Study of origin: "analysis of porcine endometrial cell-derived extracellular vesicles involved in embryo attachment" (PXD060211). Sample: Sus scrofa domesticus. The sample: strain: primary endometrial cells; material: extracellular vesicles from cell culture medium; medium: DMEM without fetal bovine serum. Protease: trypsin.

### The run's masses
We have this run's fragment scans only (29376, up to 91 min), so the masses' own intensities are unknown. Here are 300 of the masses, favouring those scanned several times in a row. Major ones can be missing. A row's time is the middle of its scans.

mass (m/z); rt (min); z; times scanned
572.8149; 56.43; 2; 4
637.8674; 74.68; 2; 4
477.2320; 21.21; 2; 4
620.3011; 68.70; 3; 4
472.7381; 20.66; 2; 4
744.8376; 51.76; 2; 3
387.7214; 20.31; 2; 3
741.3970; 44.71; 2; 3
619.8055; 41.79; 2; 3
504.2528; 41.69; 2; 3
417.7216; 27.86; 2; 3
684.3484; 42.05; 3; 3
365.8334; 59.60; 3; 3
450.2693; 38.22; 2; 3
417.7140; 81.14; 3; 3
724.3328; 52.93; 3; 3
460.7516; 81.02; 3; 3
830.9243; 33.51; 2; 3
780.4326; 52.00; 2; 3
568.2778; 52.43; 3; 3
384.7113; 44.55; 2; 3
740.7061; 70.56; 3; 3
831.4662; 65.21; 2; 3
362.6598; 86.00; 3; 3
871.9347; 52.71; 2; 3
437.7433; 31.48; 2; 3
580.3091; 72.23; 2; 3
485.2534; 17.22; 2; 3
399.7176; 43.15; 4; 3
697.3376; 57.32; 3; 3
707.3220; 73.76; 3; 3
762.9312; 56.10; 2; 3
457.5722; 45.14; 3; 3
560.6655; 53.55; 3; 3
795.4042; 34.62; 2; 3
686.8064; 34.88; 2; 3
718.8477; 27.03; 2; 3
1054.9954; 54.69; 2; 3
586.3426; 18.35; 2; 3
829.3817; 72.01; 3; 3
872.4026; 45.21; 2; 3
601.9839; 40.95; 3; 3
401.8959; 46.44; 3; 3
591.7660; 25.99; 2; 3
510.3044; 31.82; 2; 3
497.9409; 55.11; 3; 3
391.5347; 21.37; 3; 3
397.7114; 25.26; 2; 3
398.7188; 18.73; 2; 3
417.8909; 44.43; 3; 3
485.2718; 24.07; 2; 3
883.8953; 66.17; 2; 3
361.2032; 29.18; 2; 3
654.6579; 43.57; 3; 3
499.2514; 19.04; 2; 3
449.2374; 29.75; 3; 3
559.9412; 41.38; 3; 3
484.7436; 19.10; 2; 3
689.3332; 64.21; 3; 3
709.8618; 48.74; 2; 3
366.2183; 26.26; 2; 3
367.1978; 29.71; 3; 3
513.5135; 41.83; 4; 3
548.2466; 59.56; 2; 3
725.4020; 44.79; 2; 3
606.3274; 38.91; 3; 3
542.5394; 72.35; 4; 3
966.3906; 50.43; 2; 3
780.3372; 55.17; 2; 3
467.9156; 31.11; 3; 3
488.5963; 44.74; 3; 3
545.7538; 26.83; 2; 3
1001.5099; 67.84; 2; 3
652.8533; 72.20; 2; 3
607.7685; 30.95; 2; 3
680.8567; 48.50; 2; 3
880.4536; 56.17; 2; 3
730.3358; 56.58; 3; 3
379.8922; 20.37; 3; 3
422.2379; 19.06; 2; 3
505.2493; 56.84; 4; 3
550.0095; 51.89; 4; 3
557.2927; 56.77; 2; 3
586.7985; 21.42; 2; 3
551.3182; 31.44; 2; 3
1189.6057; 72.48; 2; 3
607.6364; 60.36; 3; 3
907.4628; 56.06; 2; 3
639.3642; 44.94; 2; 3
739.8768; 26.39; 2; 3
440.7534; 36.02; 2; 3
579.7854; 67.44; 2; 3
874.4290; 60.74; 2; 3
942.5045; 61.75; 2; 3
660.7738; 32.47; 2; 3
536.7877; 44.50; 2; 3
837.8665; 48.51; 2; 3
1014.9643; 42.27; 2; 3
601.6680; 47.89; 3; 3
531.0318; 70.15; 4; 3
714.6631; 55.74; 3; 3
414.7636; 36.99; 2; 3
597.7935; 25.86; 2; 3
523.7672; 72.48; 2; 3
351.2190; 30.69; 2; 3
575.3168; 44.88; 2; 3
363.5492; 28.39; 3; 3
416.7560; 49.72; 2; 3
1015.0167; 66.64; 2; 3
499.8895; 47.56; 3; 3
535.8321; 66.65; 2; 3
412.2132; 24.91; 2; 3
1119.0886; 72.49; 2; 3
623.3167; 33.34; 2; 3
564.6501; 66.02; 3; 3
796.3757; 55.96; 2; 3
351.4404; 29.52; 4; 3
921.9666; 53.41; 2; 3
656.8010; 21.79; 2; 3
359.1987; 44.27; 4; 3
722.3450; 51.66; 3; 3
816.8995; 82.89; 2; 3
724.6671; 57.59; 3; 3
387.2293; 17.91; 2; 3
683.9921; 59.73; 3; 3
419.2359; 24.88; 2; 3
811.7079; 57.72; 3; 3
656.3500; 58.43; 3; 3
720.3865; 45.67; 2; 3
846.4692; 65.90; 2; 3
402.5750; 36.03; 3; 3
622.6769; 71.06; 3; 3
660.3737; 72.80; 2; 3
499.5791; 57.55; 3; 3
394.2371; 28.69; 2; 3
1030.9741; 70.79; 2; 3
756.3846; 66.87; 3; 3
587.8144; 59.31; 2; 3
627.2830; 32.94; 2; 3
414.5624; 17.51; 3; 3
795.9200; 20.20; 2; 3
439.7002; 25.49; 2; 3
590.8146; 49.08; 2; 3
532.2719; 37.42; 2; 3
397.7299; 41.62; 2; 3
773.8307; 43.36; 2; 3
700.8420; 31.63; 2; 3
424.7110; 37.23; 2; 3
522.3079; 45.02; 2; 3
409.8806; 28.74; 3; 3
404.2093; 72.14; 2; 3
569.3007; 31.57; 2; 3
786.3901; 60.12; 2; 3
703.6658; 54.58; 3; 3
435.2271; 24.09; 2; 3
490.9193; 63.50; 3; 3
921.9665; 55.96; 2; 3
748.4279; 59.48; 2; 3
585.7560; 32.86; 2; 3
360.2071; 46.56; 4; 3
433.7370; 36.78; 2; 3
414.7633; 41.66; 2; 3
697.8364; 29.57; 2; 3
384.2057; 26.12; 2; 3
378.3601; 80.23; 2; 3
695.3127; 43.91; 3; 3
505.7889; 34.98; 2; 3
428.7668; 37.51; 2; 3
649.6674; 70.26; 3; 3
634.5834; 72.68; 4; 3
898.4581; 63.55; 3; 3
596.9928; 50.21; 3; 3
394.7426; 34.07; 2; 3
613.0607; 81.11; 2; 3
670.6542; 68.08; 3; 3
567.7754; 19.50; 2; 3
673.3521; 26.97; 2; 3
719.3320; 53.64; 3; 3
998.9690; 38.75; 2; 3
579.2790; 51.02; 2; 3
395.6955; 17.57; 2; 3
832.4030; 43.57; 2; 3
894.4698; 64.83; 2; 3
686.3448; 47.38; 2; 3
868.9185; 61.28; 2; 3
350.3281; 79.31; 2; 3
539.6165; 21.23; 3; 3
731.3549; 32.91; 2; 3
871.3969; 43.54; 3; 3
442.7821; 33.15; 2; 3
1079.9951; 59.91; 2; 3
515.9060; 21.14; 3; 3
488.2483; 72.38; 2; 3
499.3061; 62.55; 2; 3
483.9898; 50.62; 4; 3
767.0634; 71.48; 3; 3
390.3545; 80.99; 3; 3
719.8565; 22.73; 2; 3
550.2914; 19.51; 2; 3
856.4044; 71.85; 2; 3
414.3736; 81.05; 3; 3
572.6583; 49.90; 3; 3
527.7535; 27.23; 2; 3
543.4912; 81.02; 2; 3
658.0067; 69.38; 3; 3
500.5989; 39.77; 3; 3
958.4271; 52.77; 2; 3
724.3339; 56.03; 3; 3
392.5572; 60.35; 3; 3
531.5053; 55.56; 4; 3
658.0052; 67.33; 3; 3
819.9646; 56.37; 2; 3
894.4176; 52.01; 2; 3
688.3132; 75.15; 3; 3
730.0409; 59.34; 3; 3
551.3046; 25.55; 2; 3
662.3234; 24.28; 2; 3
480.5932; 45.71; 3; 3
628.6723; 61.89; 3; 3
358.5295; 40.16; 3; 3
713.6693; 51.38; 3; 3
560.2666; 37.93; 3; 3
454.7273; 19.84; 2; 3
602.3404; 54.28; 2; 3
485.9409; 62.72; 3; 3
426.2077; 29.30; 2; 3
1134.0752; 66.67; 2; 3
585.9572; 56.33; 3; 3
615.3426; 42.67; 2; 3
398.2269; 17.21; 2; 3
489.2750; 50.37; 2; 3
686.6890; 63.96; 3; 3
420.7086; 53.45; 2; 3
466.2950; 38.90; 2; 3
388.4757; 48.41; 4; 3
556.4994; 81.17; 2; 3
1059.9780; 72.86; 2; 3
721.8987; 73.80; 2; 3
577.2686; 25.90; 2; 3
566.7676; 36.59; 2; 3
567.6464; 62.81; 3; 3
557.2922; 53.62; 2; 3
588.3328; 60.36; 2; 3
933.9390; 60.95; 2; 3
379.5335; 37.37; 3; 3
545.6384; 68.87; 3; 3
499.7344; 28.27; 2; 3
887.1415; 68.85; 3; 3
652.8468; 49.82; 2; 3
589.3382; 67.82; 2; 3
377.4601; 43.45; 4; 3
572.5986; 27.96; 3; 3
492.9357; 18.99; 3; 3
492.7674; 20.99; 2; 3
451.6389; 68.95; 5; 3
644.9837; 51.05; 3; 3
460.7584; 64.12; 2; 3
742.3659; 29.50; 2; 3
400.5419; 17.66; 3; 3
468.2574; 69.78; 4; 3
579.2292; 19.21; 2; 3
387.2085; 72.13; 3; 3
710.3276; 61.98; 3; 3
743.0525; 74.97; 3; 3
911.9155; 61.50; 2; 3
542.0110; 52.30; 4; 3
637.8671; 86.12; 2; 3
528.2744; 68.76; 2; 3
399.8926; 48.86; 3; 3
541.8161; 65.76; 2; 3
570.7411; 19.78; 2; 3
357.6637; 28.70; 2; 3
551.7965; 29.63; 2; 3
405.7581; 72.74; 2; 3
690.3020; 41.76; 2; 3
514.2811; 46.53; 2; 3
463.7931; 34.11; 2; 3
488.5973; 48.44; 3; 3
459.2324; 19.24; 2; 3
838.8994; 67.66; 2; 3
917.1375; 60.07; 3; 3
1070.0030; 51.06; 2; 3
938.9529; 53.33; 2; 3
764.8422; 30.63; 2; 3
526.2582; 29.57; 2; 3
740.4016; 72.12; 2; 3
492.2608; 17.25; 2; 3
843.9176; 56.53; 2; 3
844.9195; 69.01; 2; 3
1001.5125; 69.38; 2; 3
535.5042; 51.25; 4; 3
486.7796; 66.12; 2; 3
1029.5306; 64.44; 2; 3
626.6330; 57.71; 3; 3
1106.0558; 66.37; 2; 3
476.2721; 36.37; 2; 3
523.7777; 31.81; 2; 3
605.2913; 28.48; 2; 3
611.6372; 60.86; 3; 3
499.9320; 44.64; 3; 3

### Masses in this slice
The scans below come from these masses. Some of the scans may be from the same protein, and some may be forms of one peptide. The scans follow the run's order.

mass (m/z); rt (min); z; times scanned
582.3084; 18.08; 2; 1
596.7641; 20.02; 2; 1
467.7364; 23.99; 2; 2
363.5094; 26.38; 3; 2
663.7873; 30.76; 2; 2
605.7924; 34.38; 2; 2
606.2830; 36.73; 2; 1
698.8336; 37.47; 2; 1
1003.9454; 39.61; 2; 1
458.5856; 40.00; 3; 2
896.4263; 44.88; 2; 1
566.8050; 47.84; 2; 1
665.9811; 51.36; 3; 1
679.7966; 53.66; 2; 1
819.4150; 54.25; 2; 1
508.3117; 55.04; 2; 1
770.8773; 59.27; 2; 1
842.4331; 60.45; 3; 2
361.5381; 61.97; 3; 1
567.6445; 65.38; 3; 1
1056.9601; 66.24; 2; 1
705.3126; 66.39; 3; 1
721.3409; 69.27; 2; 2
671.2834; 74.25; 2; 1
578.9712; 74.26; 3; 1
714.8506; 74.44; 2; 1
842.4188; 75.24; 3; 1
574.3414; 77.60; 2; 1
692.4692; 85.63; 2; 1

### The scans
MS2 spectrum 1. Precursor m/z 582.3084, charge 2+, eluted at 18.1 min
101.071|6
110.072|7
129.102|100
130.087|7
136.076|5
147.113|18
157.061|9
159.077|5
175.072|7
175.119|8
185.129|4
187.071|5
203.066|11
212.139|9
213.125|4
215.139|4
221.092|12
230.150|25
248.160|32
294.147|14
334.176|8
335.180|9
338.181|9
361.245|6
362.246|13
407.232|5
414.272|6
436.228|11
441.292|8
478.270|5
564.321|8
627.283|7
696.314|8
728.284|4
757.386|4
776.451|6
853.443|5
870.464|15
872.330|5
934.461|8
Match: TKNNDIALM(+15.99)K (confidence 99%)
Peak assignments:
129.102: y(1)-H2O
230.150: b(2)
147.113: y(1)
870.464: b(8)
294.147: y(2)
212.139: b(2)-H2O
934.461: y(8)
130.087: y(1)-NH3
414.272: y(4)-CH4SO
478.270: y(4)
407.232: y(3)
853.443: b(8)-NH3
757.386: b(7)
213.125: b(2)-NH3

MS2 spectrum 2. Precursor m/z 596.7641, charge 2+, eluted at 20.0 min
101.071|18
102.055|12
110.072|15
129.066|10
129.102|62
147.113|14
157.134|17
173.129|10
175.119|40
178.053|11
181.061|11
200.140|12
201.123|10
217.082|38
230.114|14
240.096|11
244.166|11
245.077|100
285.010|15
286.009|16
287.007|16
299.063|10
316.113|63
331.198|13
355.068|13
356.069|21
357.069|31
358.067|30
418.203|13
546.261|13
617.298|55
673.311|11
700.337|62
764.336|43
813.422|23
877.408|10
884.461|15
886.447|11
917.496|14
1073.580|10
Match: DEAIM(+15.99)AQQDR (confidence 99%)
Peak assignments:
245.077: b(2)
316.113: b(3)
700.337: y(6)-CH4SO
617.298: y(5)
764.336: y(6)
175.119: y(1)
217.082: a(2)
813.422: y(7)-CH4SO
101.071: imm(Q)
884.461: y(8)-CH4SO
546.261: y(4)
418.203: y(3)
102.055: imm(E)

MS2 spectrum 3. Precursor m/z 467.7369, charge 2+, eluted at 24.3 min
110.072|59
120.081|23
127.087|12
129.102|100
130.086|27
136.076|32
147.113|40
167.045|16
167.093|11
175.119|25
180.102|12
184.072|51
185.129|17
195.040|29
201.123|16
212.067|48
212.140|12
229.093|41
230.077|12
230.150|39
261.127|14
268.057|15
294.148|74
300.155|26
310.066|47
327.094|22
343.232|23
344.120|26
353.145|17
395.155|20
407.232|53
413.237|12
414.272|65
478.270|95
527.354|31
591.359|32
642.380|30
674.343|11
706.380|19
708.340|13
Relative to scan 1, the neutral mass is about 229.14 Da lighter. The peaks in common include scan 1's y(1), y(2), y(3) and y(4).
Match: NNDIALM(+15.99)K (confidence 99%)
Peak assignments:
129.102: y(1)-H2O
478.270: y(4)
294.148: y(2)
414.272: y(4)-CH4SO
407.232: y(3)
212.067: b(2)-NH3
229.093: b(2)
147.113: y(1)
230.150: y(2)-CH4SO
591.359: y(5)
527.354: y(5)-CH4SO
642.380: y(6)-CH4SO
130.086: y(1)-NH3
344.120: b(3)
300.155: internal-DIA
343.232: y(3)-CH4SO
327.094: b(3)-NH3
706.380: y(6)
413.237: internal-DIAL

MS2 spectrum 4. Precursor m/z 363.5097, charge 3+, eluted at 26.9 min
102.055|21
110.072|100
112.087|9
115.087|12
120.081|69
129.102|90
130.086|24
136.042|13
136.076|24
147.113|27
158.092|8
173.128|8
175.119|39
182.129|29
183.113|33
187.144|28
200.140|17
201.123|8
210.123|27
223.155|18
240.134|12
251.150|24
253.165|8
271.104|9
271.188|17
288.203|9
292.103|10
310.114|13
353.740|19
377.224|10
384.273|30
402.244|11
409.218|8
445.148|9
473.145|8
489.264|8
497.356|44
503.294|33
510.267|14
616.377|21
Match: no confident match

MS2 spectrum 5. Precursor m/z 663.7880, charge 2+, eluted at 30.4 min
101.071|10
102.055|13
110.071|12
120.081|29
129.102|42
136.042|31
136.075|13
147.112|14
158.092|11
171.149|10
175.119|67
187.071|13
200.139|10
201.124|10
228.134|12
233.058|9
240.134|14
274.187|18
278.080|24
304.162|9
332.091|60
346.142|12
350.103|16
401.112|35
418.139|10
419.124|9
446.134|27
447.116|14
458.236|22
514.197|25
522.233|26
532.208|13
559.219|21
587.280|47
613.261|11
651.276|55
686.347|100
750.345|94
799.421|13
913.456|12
Match: EGM(+31.99)NIVEAM(+15.99)ER (confidence 90%)
Peak assignments:
686.347: y(6)-CH4SO
750.345: y(6)
175.119: y(1)
332.091: b(3)-H2O
651.276: y(5)
587.280: y(5)-CH4SO
446.134: b(4)-H2O
522.233: y(4)
278.080: internal-M(+31.99)N
458.236: y(4)-CH4SO
559.219: b(5)-H2O
350.103: b(3)
447.116: b(4)-NH3
102.055: a(1)
187.071: b(2)
228.134: internal-NI
158.092: y(1)-NH3
200.139: internal-NI-CO
304.162: y(2)

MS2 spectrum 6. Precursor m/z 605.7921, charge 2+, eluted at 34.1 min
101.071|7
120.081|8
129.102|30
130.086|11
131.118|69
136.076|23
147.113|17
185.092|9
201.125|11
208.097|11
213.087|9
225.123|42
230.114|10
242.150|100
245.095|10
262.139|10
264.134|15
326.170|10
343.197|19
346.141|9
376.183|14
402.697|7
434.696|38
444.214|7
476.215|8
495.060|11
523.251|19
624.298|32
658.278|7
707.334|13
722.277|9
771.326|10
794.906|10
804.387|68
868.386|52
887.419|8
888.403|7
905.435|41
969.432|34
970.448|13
Match: LQTPM(+15.99)TFNDK (confidence 99%)
Peak assignments:
242.150: b(2)
804.387: y(7)-CH4SO
868.386: y(7)
225.123: b(2)-NH3
905.435: y(8)-CH4SO
434.696: y(7)^2
969.432: y(8)
624.298: y(5)
129.102: y(1)-H2O
343.197: b(3)
523.251: y(4)
147.113: y(1)
376.183: y(3)
707.334: y(6)-CH4SO
130.086: y(1)-NH3
771.326: y(6)
245.095: internal-PM(+15.99)
230.114: internal-QT
262.139: y(2)
326.170: b(3)-NH3
722.277: internal-PM(+15.99)TFND
346.141: internal-TPM(+15.99)
120.081: imm(F)
476.215: y(8)-H2O^2
402.697: y(7)-CH4SO^2
101.071: imm(Q)

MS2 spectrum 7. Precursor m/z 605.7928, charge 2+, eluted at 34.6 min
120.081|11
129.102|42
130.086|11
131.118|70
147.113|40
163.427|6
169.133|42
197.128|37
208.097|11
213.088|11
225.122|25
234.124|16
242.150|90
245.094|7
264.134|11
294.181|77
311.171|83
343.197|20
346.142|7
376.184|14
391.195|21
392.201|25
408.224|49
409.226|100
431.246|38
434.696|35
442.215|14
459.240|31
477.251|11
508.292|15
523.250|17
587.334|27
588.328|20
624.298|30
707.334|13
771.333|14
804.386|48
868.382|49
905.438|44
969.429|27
Same precursor as scan 6. Shared peaks include scan 6's y(1), y(3), y(4), y(5), y(6), y(7), y(7)^2 and y(8).
Match: LQTPM(+15.99)TFNDK (confidence 99%)
Peak assignments:
242.150: b(2)
868.382: y(7)
804.386: y(7)-CH4SO
905.438: y(8)-CH4SO
129.102: y(1)-H2O
147.113: y(1)
434.696: y(7)^2
624.298: y(5)
969.429: y(8)
225.122: b(2)-NH3
343.197: b(3)
523.250: y(4)
771.333: y(6)
376.184: y(3)
707.334: y(6)-CH4SO
130.086: y(1)-NH3
120.081: imm(F)
346.142: internal-TPM(+15.99)

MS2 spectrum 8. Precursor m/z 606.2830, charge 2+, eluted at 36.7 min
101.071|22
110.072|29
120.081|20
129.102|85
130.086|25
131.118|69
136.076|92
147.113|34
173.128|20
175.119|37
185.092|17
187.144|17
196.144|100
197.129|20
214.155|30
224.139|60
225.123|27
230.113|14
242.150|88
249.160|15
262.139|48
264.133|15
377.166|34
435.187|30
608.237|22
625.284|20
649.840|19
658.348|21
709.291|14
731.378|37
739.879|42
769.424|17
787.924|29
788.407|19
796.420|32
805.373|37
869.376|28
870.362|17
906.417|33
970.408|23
Against scan 7, this peptide measures about 0.98 Da heavier. Shared peaks include scan 7's b(2) and y(1). Moved by the same mass, divided by the ion's charge: that scan's y(3) to 377.166, y(5) to 625.284, y(7) to 869.376, y(7)^2 to 435.187, y(8) to 970.408.
Match: LQTPM(+15.99)TFN(+0.98)DK (confidence 98%)
Peak assignments:
242.150: b(2)
129.102: y(1)-H2O
224.139: b(2)-H2O
262.139: y(2)
805.373: y(7)-CH4SO
377.166: y(3)
147.113: y(1)
906.417: y(8)-CH4SO
214.155: a(2)
435.187: y(7)^2
869.376: y(7)
225.123: b(2)-NH3
130.086: y(1)-NH3
970.408: y(8)
101.071: imm(Q)
608.237: internal-PM(+15.99)TFN(+0.98)
120.081: imm(F)
625.284: y(5)

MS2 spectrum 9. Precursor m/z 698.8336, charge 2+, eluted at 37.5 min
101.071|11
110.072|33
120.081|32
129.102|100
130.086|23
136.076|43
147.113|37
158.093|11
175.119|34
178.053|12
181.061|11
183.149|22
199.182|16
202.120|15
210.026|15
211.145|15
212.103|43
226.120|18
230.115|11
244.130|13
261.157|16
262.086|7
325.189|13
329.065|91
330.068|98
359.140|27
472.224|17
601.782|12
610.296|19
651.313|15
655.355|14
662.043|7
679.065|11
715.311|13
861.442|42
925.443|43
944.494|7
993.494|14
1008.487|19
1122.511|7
Match: LPNM(+15.99)PLSGM(+15.99)YNK (confidence 99%)
Peak assignments:
129.102: y(1)-H2O
925.443: y(8)
136.076: imm(Y)
147.113: y(1)
359.140: internal-PNM(+15.99)
130.086: y(1)-NH3
183.149: a(2)
1008.487: y(9)-CH4SO
472.224: b(4)
261.157: y(2)
211.145: b(2)
651.313: y(6)-CH4SO
325.189: b(3)
715.311: y(6)
244.130: y(2)-NH3

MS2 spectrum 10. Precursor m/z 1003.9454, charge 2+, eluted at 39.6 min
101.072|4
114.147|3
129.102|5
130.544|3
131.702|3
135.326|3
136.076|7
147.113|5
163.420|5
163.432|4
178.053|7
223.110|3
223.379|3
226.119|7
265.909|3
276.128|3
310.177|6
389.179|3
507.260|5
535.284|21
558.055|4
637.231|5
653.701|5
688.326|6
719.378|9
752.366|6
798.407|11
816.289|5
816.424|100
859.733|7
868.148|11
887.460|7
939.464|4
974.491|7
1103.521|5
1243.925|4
Match: SYQM(+15.99)TNYESAPPSPQYK (confidence 98%)
Peak assignments:
816.424: y(7)
535.284: y(4)
798.407: y(7)-H2O
719.378: y(6)
887.460: y(8)
974.491: y(9)
136.076: imm(Y)
226.119: internal-PQ
310.177: y(2)
147.113: y(1)
129.102: y(1)-H2O
1103.521: y(10)
101.072: imm(Q)
223.110: a(2)
389.179: internal-PQY

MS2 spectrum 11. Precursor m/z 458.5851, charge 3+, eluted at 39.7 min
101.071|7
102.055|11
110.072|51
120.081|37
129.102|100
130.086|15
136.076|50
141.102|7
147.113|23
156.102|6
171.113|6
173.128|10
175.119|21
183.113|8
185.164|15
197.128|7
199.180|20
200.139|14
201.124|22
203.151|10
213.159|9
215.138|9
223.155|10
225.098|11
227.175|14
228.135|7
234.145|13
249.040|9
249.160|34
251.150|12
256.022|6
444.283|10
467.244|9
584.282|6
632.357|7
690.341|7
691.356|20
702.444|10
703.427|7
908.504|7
Match: IQSHYITSPLSK (confidence 90%)
Peak assignments:
129.102: y(1)-H2O
110.072: imm(H)
136.076: imm(Y)
147.113: y(1)
130.086: y(1)-NH3
234.145: y(2)
444.283: y(4)
101.071: imm(Q)
632.357: y(6)
908.504: y(8)

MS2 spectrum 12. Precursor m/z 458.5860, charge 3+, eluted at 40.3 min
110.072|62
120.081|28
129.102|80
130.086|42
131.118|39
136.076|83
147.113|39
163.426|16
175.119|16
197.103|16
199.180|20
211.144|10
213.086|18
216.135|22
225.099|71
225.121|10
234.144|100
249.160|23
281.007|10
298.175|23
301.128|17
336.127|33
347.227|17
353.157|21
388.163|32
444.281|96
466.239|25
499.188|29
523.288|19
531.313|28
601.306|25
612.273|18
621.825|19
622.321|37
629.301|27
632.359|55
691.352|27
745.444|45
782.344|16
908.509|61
Same precursor as scan 11. Shared peaks include that scan's y(1), y(2), y(4), y(6) and y(8).
Match: IQSHYITSPLSK (confidence 99%)
Peak assignments:
234.144: y(2)
444.281: y(4)
136.076: imm(Y)
129.102: y(1)-H2O
225.099: internal-SH
110.072: imm(H)
908.509: y(8)
632.359: y(6)
745.444: y(7)
130.086: y(1)-NH3
147.113: y(1)
622.321: y(11)-NH3^2
388.163: internal-SHY
531.313: y(5)
629.301: b(5)
466.239: b(4)
601.306: a(5)
298.175: internal-SPL
216.135: y(2)-H2O
353.157: internal-QSH
523.288: y(9)^2
621.825: y(11)-H2O^2
612.273: b(5)-NH3
301.128: internal-HY
347.227: y(3)
197.103: internal-SH-CO
225.121: b(2)-NH3
211.144: internal-PL

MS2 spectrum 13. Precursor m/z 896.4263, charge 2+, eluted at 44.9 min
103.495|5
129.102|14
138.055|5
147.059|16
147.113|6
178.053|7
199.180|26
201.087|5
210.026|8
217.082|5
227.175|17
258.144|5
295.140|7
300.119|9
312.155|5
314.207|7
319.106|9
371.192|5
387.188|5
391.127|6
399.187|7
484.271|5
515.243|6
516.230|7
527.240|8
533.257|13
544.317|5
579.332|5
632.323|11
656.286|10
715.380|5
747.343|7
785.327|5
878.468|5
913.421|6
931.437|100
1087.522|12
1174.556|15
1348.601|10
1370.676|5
Match: LLSEC[+71.0371]SGVPSDVQEEK picked at isotope +1 (confidence 90%)
Peak assignments:
931.437: y(8)
199.180: a(2)
227.175: b(2)
1174.556: y(11)
129.102: y(1)-H2O
533.257: y(4)
1087.522: y(10)
632.323: y(5)
656.286: internal-PSDVQE
1348.601: y(12)
319.106: internal-C[+71.0371]SG
300.119: internal-PSD
314.207: b(3)
747.343: y(6)
399.187: internal-VPSD
516.230: y(4)-NH3
913.421: y(8)-H2O
147.113: y(1)
515.243: y(4)-H2O
391.127: internal-SEC[+71.0371]
258.144: y(2)-H2O
217.082: internal-SE
387.188: y(3)-H2O

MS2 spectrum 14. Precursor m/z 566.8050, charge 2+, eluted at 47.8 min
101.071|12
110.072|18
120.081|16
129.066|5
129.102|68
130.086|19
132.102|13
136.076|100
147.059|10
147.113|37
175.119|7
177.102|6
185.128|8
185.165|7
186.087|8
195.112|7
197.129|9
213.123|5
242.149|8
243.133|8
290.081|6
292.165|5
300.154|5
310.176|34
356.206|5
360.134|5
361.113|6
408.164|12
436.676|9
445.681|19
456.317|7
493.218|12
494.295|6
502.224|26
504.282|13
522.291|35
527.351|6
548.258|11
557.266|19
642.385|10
Match: KITIADC[+71.0371]GQI (confidence 90%)
Peak assignments:
132.102: y(1)
101.071: imm(Q)
642.385: b(6)
242.149: y(2)-H2O
243.133: y(2)-NH3
456.317: b(4)
527.351: b(5)
300.154: y(3)-NH3

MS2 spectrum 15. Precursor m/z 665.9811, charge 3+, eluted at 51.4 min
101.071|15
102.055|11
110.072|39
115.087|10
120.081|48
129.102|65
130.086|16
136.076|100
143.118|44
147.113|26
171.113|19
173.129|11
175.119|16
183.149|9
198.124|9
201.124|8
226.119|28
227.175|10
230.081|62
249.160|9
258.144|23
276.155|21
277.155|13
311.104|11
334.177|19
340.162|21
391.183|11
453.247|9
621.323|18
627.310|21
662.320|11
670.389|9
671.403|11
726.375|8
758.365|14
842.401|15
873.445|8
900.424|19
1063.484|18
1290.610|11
Match: AVYM[+15.9949]PQNIYC[+71.0371]VHVDEK (confidence 90%)
Peak assignments:
136.076: imm(Y)
129.102: y(1)-H2O
143.118: a(2)
110.072: imm(H)
226.119: internal-PQ
147.113: y(1)
258.144: y(2)-H2O
340.162: internal-PQN
627.310: y(5)
276.155: y(2)
900.424: y(7)
171.113: b(2)
334.177: b(3)
1063.484: y(8)
130.086: y(1)-NH3
101.071: imm(Q)
758.365: y(12)^2
277.155: internal-IY
1290.610: y(10)
311.104: internal-YM[+15.9949]
391.183: y(3)
102.055: imm(E)
198.124: internal-PQ-CO
453.247: internal-PQNI
249.160: internal-IY-CO
726.375: y(6)

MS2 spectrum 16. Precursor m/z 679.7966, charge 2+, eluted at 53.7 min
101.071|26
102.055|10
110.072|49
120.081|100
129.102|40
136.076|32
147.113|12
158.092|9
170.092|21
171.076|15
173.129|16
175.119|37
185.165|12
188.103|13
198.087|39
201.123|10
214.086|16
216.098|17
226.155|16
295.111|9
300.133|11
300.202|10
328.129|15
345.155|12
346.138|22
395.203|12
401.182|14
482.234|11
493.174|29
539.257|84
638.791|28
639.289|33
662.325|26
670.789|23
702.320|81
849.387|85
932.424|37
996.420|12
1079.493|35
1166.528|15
Match: QSFM(+15.99)FYGSGYR (confidence 99%)
Peak assignments:
120.081: imm(F)
849.387: y(7)
539.257: y(5)
702.320: y(6)
198.087: b(2)-H2O
175.119: y(1)
932.424: y(8)-CH4SO
1079.493: y(9)-CH4SO
136.076: imm(Y)
493.174: b(4)-NH3
101.071: a(1)
670.789: prec-H2O^2
346.138: b(3)-NH3
216.098: b(2)
1166.528: y(10)-CH4SO
188.103: a(2)
395.203: y(3)
996.420: y(8)
345.155: b(3)-H2O
482.234: y(4)
295.111: internal-FM(+15.99)
158.092: y(1)-NH3

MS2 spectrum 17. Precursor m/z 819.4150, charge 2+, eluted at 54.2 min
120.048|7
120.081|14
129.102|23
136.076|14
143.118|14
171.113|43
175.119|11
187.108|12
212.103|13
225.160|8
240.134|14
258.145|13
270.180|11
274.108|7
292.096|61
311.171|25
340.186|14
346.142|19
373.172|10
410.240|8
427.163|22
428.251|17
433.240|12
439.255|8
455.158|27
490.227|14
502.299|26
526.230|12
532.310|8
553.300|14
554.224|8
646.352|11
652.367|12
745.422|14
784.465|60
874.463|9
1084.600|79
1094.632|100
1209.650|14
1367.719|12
Match: SGM(+15.99)YVPIEVNVSAQK (confidence 99%)
Peak assignments:
1084.600: y(10)
292.096: b(3)
455.158: b(4)
129.102: y(1)-H2O
427.163: a(4)
490.227: b(5)-CH4SO
136.076: imm(Y)
745.422: y(7)
340.186: internal-PIE
553.300: internal-PIEVN
258.145: y(2)-NH3
433.240: y(4)
652.367: internal-PIEVNV
526.230: a(5)
646.352: y(6)
874.463: y(8)
439.255: internal-VPIE
532.310: y(5)
554.224: b(5)
Looks chimeric with: VAVSADPNVPNVVVTR, charge 2, m/z 818.96; its peaks: b(2) 171.113, y(1) 175.119, b(3) 270.180, b(5) 428.251, y(7) 784.465, y(10) 1094.632, y(13) 1367.719

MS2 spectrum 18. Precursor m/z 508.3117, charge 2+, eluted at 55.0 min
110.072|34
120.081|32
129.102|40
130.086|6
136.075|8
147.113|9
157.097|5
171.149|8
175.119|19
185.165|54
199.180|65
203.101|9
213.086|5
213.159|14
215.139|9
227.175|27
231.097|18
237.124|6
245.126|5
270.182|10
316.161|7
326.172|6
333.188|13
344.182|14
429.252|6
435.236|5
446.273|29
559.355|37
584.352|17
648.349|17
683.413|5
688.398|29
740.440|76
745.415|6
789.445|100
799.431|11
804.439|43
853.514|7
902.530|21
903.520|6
Match: ILTEIIASR (confidence 99%)
Peak assignments:
789.445: y(7)
199.180: a(2)
559.355: y(5)
446.273: y(4)
688.398: y(6)
227.175: b(2)
902.530: y(8)
175.119: y(1)
231.097: internal-TE
344.182: internal-LTE
333.188: y(3)
203.101: internal-TE-CO
215.139: internal-LT
316.161: y(3)-NH3
326.172: internal-LTE-H2O
213.086: internal-TE-H2O
245.126: y(2)-NH3

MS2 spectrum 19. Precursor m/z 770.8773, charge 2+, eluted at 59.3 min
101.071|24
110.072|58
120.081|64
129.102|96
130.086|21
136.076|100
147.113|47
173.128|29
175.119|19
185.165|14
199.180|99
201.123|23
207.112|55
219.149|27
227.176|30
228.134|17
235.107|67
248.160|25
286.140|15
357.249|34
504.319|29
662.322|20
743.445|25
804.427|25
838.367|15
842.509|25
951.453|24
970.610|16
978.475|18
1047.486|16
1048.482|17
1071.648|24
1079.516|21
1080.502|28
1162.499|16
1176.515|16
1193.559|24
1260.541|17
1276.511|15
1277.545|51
Match: YAINTC[+71.0371]GQDFPLK (confidence 90%)
Peak assignments:
136.076: imm(Y)
129.102: y(1)-H2O
235.107: b(2)
120.081: imm(F)
207.112: a(2)
147.113: y(1)
357.249: y(3)
504.319: y(4)
804.427: y(7)
101.071: imm(Q)
1193.559: y(10)
1079.516: y(9)
130.086: y(1)-NH3
978.475: y(8)

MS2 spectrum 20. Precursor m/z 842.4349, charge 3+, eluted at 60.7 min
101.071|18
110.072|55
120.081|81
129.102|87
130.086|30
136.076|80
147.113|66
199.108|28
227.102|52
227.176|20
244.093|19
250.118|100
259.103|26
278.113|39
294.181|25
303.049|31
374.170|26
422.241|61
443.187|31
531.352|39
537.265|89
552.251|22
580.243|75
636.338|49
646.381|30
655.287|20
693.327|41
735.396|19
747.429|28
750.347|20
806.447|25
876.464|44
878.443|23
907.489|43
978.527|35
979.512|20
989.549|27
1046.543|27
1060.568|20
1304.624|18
Match: no peptide assigned

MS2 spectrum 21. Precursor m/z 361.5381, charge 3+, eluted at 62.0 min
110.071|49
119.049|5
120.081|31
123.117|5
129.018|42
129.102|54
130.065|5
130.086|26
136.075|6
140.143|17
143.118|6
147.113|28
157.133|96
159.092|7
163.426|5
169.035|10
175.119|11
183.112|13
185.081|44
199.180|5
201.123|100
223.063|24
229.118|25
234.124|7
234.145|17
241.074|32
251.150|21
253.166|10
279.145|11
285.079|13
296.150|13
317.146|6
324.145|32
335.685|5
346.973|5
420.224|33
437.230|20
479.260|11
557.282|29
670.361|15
Match: AIDLLHWSK (confidence 99%)
Peak assignments:
157.133: a(2)
129.102: y(1)-H2O
110.071: imm(H)
420.224: y(3)
557.282: y(4)
147.113: y(1)
130.086: y(1)-NH3
437.230: internal-LHW
234.145: y(2)
670.361: y(5)
279.145: y(4)^2
479.260: internal-DLLH
159.092: imm(W)
335.685: y(5)^2

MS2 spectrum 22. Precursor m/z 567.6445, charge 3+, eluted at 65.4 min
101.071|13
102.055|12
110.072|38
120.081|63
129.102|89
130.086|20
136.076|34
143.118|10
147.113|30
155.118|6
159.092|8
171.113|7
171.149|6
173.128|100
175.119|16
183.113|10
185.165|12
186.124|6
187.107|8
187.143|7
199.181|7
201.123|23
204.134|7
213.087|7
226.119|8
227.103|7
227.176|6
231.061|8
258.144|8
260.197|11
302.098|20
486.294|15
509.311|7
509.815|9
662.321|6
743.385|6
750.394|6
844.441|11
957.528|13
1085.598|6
Match: SLDDALKLTEQPELK picked at isotope +1 (confidence 99%)
Peak assignments:
173.128: a(2)
129.102: y(1)-H2O
147.113: y(1)
201.123: b(2)
130.086: y(1)-NH3
302.098: internal-DDA
486.294: y(4)
101.071: imm(Q)
957.528: b(9)
102.055: imm(E)
260.197: y(2)
844.441: y(7)
183.113: b(2)-H2O
750.394: y(13)^2
743.385: b(7)

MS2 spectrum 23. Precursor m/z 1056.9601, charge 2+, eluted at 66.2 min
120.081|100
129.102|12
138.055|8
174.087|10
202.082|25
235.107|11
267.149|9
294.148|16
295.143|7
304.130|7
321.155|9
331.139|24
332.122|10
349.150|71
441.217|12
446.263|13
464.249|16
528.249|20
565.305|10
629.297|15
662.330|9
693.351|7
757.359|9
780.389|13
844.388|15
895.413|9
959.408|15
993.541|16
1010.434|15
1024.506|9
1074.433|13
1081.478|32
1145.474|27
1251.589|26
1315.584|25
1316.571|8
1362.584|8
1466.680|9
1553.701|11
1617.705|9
Match: NSFFSSQGIADDSGATSFM(+15.99)K (confidence 99%)
Peak assignments:
120.081: imm(F)
349.150: b(3)
1081.478: y(11)-CH4SO
1145.474: y(11)
1251.589: y(13)-CH4SO
1315.584: y(13)
202.082: b(2)
331.139: b(3)-H2O
528.249: y(4)
294.148: y(2)
464.249: y(4)-CH4SO
959.408: y(9)
629.297: y(5)
844.388: y(8)
780.389: y(8)-CH4SO
1074.433: y(10)
441.217: y(3)
129.102: y(1)-H2O
235.107: internal-SF
1553.701: y(16)-CH4SO
174.087: a(2)
332.122: b(3)-NH3
1617.705: y(16)
267.149: internal-FF-CO
321.155: a(3)
895.413: y(9)-CH4SO
1466.680: y(15)-CH4SO
757.359: y(7)
295.143: internal-FF
693.351: y(7)-CH4SO

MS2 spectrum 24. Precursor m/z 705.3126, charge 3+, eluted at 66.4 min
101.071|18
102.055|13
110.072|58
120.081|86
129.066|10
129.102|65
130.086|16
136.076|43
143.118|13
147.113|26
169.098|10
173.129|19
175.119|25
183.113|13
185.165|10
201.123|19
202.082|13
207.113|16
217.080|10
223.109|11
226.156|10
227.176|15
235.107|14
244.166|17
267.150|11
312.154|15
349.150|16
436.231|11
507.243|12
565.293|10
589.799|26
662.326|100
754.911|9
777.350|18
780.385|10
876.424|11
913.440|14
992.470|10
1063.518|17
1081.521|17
Match: NSFFSSQGIADDSGATSFM(+15.99)K picked at isotope +1 (confidence 35%)
Peak assignments:
120.081: imm(F)
129.102: y(1)-H2O
147.113: y(1)
101.071: imm(Q)
349.150: b(3)
130.086: y(1)-NH3
202.082: b(2)
780.385: y(8)-CH4SO

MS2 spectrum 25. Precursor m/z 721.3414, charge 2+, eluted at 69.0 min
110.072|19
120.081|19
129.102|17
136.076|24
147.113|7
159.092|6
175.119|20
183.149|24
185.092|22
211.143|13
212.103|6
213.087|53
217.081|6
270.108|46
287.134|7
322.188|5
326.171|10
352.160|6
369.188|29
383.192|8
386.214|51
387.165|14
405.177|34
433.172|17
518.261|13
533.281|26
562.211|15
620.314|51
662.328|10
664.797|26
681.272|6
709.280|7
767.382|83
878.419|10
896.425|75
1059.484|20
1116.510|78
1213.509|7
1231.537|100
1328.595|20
Match: LPDGYEFSFPNR (confidence 99%)
Peak assignments:
1231.537: y(10)
767.382: y(6)
1116.510: y(9)
896.425: y(7)
213.087: internal-PD
620.314: y(5)
386.214: y(3)
270.108: internal-PDG
369.188: y(3)-NH3
664.797: y(11)^2
533.281: y(4)
183.149: a(2)
136.076: imm(Y)
185.092: internal-PD-CO
175.119: y(1)
1328.595: y(11)
1059.484: y(8)
120.081: imm(F)
433.172: internal-PDGY
562.211: internal-PDGYE
211.143: b(2)
878.419: y(7)-H2O
326.171: b(3)
383.192: b(4)
709.280: internal-PDGYEF
212.103: internal-PN

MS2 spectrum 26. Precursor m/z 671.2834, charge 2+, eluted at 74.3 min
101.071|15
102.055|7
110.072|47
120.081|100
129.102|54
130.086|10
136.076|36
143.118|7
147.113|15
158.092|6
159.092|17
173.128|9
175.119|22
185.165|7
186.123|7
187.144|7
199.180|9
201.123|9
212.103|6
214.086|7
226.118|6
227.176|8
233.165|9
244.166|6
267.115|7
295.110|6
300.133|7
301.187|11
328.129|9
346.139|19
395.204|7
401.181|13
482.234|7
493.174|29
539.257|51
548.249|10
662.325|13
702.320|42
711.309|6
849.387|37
Relative to scan 16, this peptide measures about 17.03 Da lighter. The peaks in common include that scan's y(1), y(3), y(4), y(5), y(6) and y(7).
Match: (-17.03)-QSFM(+15.99)FYGSGYR (confidence 99%)
Peak assignments:
120.081: imm(F)
539.257: y(5)
702.320: y(6)
849.387: y(7)
136.076: imm(Y)
493.174: b(4)
175.119: y(1)
346.139: b(3)
101.071: imm(Q)
328.129: b(3)-H2O
482.234: y(4)
395.204: y(3)
267.115: internal-FM(+15.99)-CO
158.092: y(1)-NH3
295.110: internal-FM(+15.99)

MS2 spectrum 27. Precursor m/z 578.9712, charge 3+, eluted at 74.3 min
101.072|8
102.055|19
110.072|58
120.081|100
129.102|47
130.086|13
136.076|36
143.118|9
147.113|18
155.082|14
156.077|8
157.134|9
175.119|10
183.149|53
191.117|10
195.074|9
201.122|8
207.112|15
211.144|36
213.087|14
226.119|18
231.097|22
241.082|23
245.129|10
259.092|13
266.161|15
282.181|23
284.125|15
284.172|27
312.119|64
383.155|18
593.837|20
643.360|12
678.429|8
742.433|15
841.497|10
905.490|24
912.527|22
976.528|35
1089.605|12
Match: EEAAFPLAYVM(+15.99)VIHK picked at isotope +1 (confidence 99%)
Peak assignments:
120.081: imm(F)
312.119: b(3)-H2O
110.072: imm(H)
183.149: internal-PL-CO
129.102: y(1)-H2O
211.144: internal-PL
136.076: imm(Y)
976.528: y(8)
284.172: y(2)
905.490: y(7)
282.181: internal-PLA
241.082: b(2)-H2O
231.097: a(2)
912.527: y(8)-CH4SO
593.837: y(10)^2
102.055: a(1)
147.113: y(1)
383.155: b(4)-H2O
266.161: y(2)-H2O
742.433: y(6)
259.092: b(2)
130.086: y(1)-NH3
643.360: y(5)
1089.605: y(9)
841.497: y(7)-CH4SO
245.129: internal-FP
678.429: y(6)-CH4SO

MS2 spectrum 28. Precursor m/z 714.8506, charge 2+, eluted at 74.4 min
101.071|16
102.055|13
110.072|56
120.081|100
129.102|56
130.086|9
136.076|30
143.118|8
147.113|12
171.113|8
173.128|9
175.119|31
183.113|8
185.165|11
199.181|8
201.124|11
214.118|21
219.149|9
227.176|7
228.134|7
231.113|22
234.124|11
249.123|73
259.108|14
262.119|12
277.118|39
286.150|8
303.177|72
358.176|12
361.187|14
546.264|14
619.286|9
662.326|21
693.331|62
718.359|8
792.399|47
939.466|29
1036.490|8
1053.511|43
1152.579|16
Match: EFVNFVFQDQR (confidence 99%)
Peak assignments:
120.081: imm(F)
249.123: a(2)
303.177: y(2)
693.331: y(5)
792.399: y(6)
1053.511: y(8)
277.118: b(2)
175.119: y(1)
939.466: y(7)
214.118: internal-VN
1152.579: y(9)
101.071: imm(Q)
259.108: b(2)-H2O
361.187: internal-FVN
546.264: y(4)
102.055: a(1)
262.119: internal-NF
358.176: b(3)-H2O
234.124: internal-NF-CO
619.286: b(5)-H2O
1036.490: y(8)-NH3
286.150: y(2)-NH3
718.359: b(6)-H2O

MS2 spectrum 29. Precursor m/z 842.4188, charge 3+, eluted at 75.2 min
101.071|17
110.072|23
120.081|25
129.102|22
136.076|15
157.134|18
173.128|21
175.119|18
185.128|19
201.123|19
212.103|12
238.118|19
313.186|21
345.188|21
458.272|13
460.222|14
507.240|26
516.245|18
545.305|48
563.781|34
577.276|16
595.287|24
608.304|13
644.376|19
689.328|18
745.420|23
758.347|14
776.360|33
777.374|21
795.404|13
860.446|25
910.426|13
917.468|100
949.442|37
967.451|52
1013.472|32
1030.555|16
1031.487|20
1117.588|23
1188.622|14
Match: no confident match

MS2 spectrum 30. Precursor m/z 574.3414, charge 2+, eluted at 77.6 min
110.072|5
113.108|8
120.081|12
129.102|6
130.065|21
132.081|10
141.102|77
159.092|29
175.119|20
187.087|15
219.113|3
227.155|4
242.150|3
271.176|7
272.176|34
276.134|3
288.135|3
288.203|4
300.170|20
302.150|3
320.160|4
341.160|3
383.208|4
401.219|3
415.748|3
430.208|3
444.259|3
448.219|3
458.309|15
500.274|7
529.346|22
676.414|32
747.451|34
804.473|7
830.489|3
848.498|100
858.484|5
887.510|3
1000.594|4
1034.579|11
Match: IWTAFAGILR (confidence 90%)
Peak assignments:
848.498: y(8)
747.451: y(7)
272.176: a(2)
676.414: y(6)
159.092: imm(W)
529.346: y(5)
175.119: y(1)
300.170: b(2)
458.309: y(4)
120.081: imm(F)
1034.579: y(9)
271.176: y(2)-NH3
383.208: b(3)-H2O
288.203: y(2)
320.160: internal-TAF
401.219: b(3)
415.748: y(8)-H2O^2
288.135: internal-WT
302.150: internal-TAF-H2O
830.489: y(8)-H2O
276.134: internal-FAG
219.113: internal-AF
242.150: internal-AGI

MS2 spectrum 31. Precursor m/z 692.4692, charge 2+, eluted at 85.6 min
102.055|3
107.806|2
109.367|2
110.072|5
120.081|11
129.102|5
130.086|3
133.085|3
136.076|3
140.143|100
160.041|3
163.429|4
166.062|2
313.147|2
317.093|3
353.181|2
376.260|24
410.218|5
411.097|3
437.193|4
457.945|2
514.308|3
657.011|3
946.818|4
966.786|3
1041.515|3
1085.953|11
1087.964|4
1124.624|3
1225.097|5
Match: no reliable match

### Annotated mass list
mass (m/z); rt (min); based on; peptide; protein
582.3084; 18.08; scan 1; TKNNDIALM(+15.99)K; TMPRSS2
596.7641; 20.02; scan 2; DEAIM(+15.99)AQQDR; Ubiquitin thioesterase OTUB1 (A0A480YQK9)
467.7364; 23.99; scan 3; NNDIALM(+15.99)K; TMPRSS2
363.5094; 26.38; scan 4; unassigned; -
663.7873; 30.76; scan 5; EGM(+31.99)NIVEAM(+15.99)ER; PPIA
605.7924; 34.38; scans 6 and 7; LQTPM(+15.99)TFNDK; TMPRSS2
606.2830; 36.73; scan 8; LQTPM(+15.99)TFN(+0.98)DK; TMPRSS2
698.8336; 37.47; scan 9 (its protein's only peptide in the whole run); LPNM(+15.99)PLSGM(+15.99)YNK; Ubiquitin domain-containing protein UBFD1 (A0A4X1UX62) (rests on one peptide)
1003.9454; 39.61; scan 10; SYQM(+15.99)TNYESAPPSPQYK; GGCT
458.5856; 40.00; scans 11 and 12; IQSHYITSPLSK; N-acetyllactosaminide beta-1,6-N-acetylglucosaminyl-transferase isoform C (A0A480L1P5)
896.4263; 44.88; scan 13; LLSEC[+71.0371]SGVPSDVQEEK picked at isotope +1; DHFR
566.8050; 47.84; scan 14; KITIADC[+71.0371]GQI; PPIA
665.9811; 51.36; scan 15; AVYM[+15.9949]PQNIYC[+71.0371]VHVDEK; N-acetyllactosaminide beta-1,6-N-acetylglucosaminyl-transferase isoform C (A0A480L1P5)
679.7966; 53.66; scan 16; QSFM(+15.99)FYGSGYR; TMPRSS2
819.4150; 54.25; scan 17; SGM(+15.99)YVPIEVNVSAQK; GGCT
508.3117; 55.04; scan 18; ILTEIIASR; ANXA5
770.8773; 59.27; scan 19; YAINTC[+71.0371]GQDFPLK; N-acetyllactosaminide beta-1,6-N-acetylglucosaminyl-transferase isoform C (A0A480L1P5)
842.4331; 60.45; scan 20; unassigned; -
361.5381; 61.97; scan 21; AIDLLHWSK; N-acetyllactosaminide beta-1,6-N-acetylglucosaminyl-transferase isoform C (A0A480L1P5)
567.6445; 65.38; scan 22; SLDDALKLTEQPELK picked at isotope +1; DHFR
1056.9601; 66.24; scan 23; NSFFSSQGIADDSGATSFM(+15.99)K; TMPRSS2
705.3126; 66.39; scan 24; NSFFSSQGIADDSGATSFM(+15.99)K picked at isotope +1 (only a guess); TMPRSS2, if the peptide is right
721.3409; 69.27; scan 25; LPDGYEFSFPNR; Galectin (A0A4X1V5B0)
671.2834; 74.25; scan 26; (-17.03)-QSFM(+15.99)FYGSGYR; TMPRSS2
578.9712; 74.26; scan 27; EEAAFPLAYVM(+15.99)VIHK picked at isotope +1; N-acetyllactosaminide beta-1,6-N-acetylglucosaminyl-transferase isoform C (A0A480L1P5)
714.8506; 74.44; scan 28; EFVNFVFQDQR; N-acetyllactosaminide beta-1,6-N-acetylglucosaminyl-transferase isoform C (A0A480L1P5)
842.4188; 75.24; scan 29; unassigned; -
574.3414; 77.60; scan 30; IWTAFAGILR; TMPRSS2
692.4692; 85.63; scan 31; unassigned; -

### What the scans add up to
- Scans 1, 3, 6, 7, 8, 16, 23, 26 and 30: 6 peptides of Transmembrane protease serine 2 (TMPRSS2, A0A8D1IEY6). These scans cover residues 304-323, 420-440 and 454-473 of its 605 residues. Scan 24 may belong here too.
- Scans 5 and 14: 2 peptides of Peptidyl-prolyl cis-trans isomerase A (PPIA, P62936). These scans cover residues 134-144 and 155-164 of its 164 residues.
- Scans 10 and 17: 2 peptides of Gamma-glutamylcyclotransferase (GGCT, A0A8D0ZGK5). These scans cover residues 102-116 and 124-140 of its 188 residues.
- Scans 11, 12, 15, 19, 21, 27 and 28: 6 peptides of N-acetyllactosaminide beta-1,6-N-acetylglucosaminyl-transferase isoform C (A0A480L1P5). These scans cover residues 79-105, 116-131, 186-198 and 272-291 of its 402 residues.
- Scans 13 and 22: 2 peptides of Dihydrofolate reductase (DHFR, P00377). These scans cover residues 92-106 and 158-173 of its 186 residues.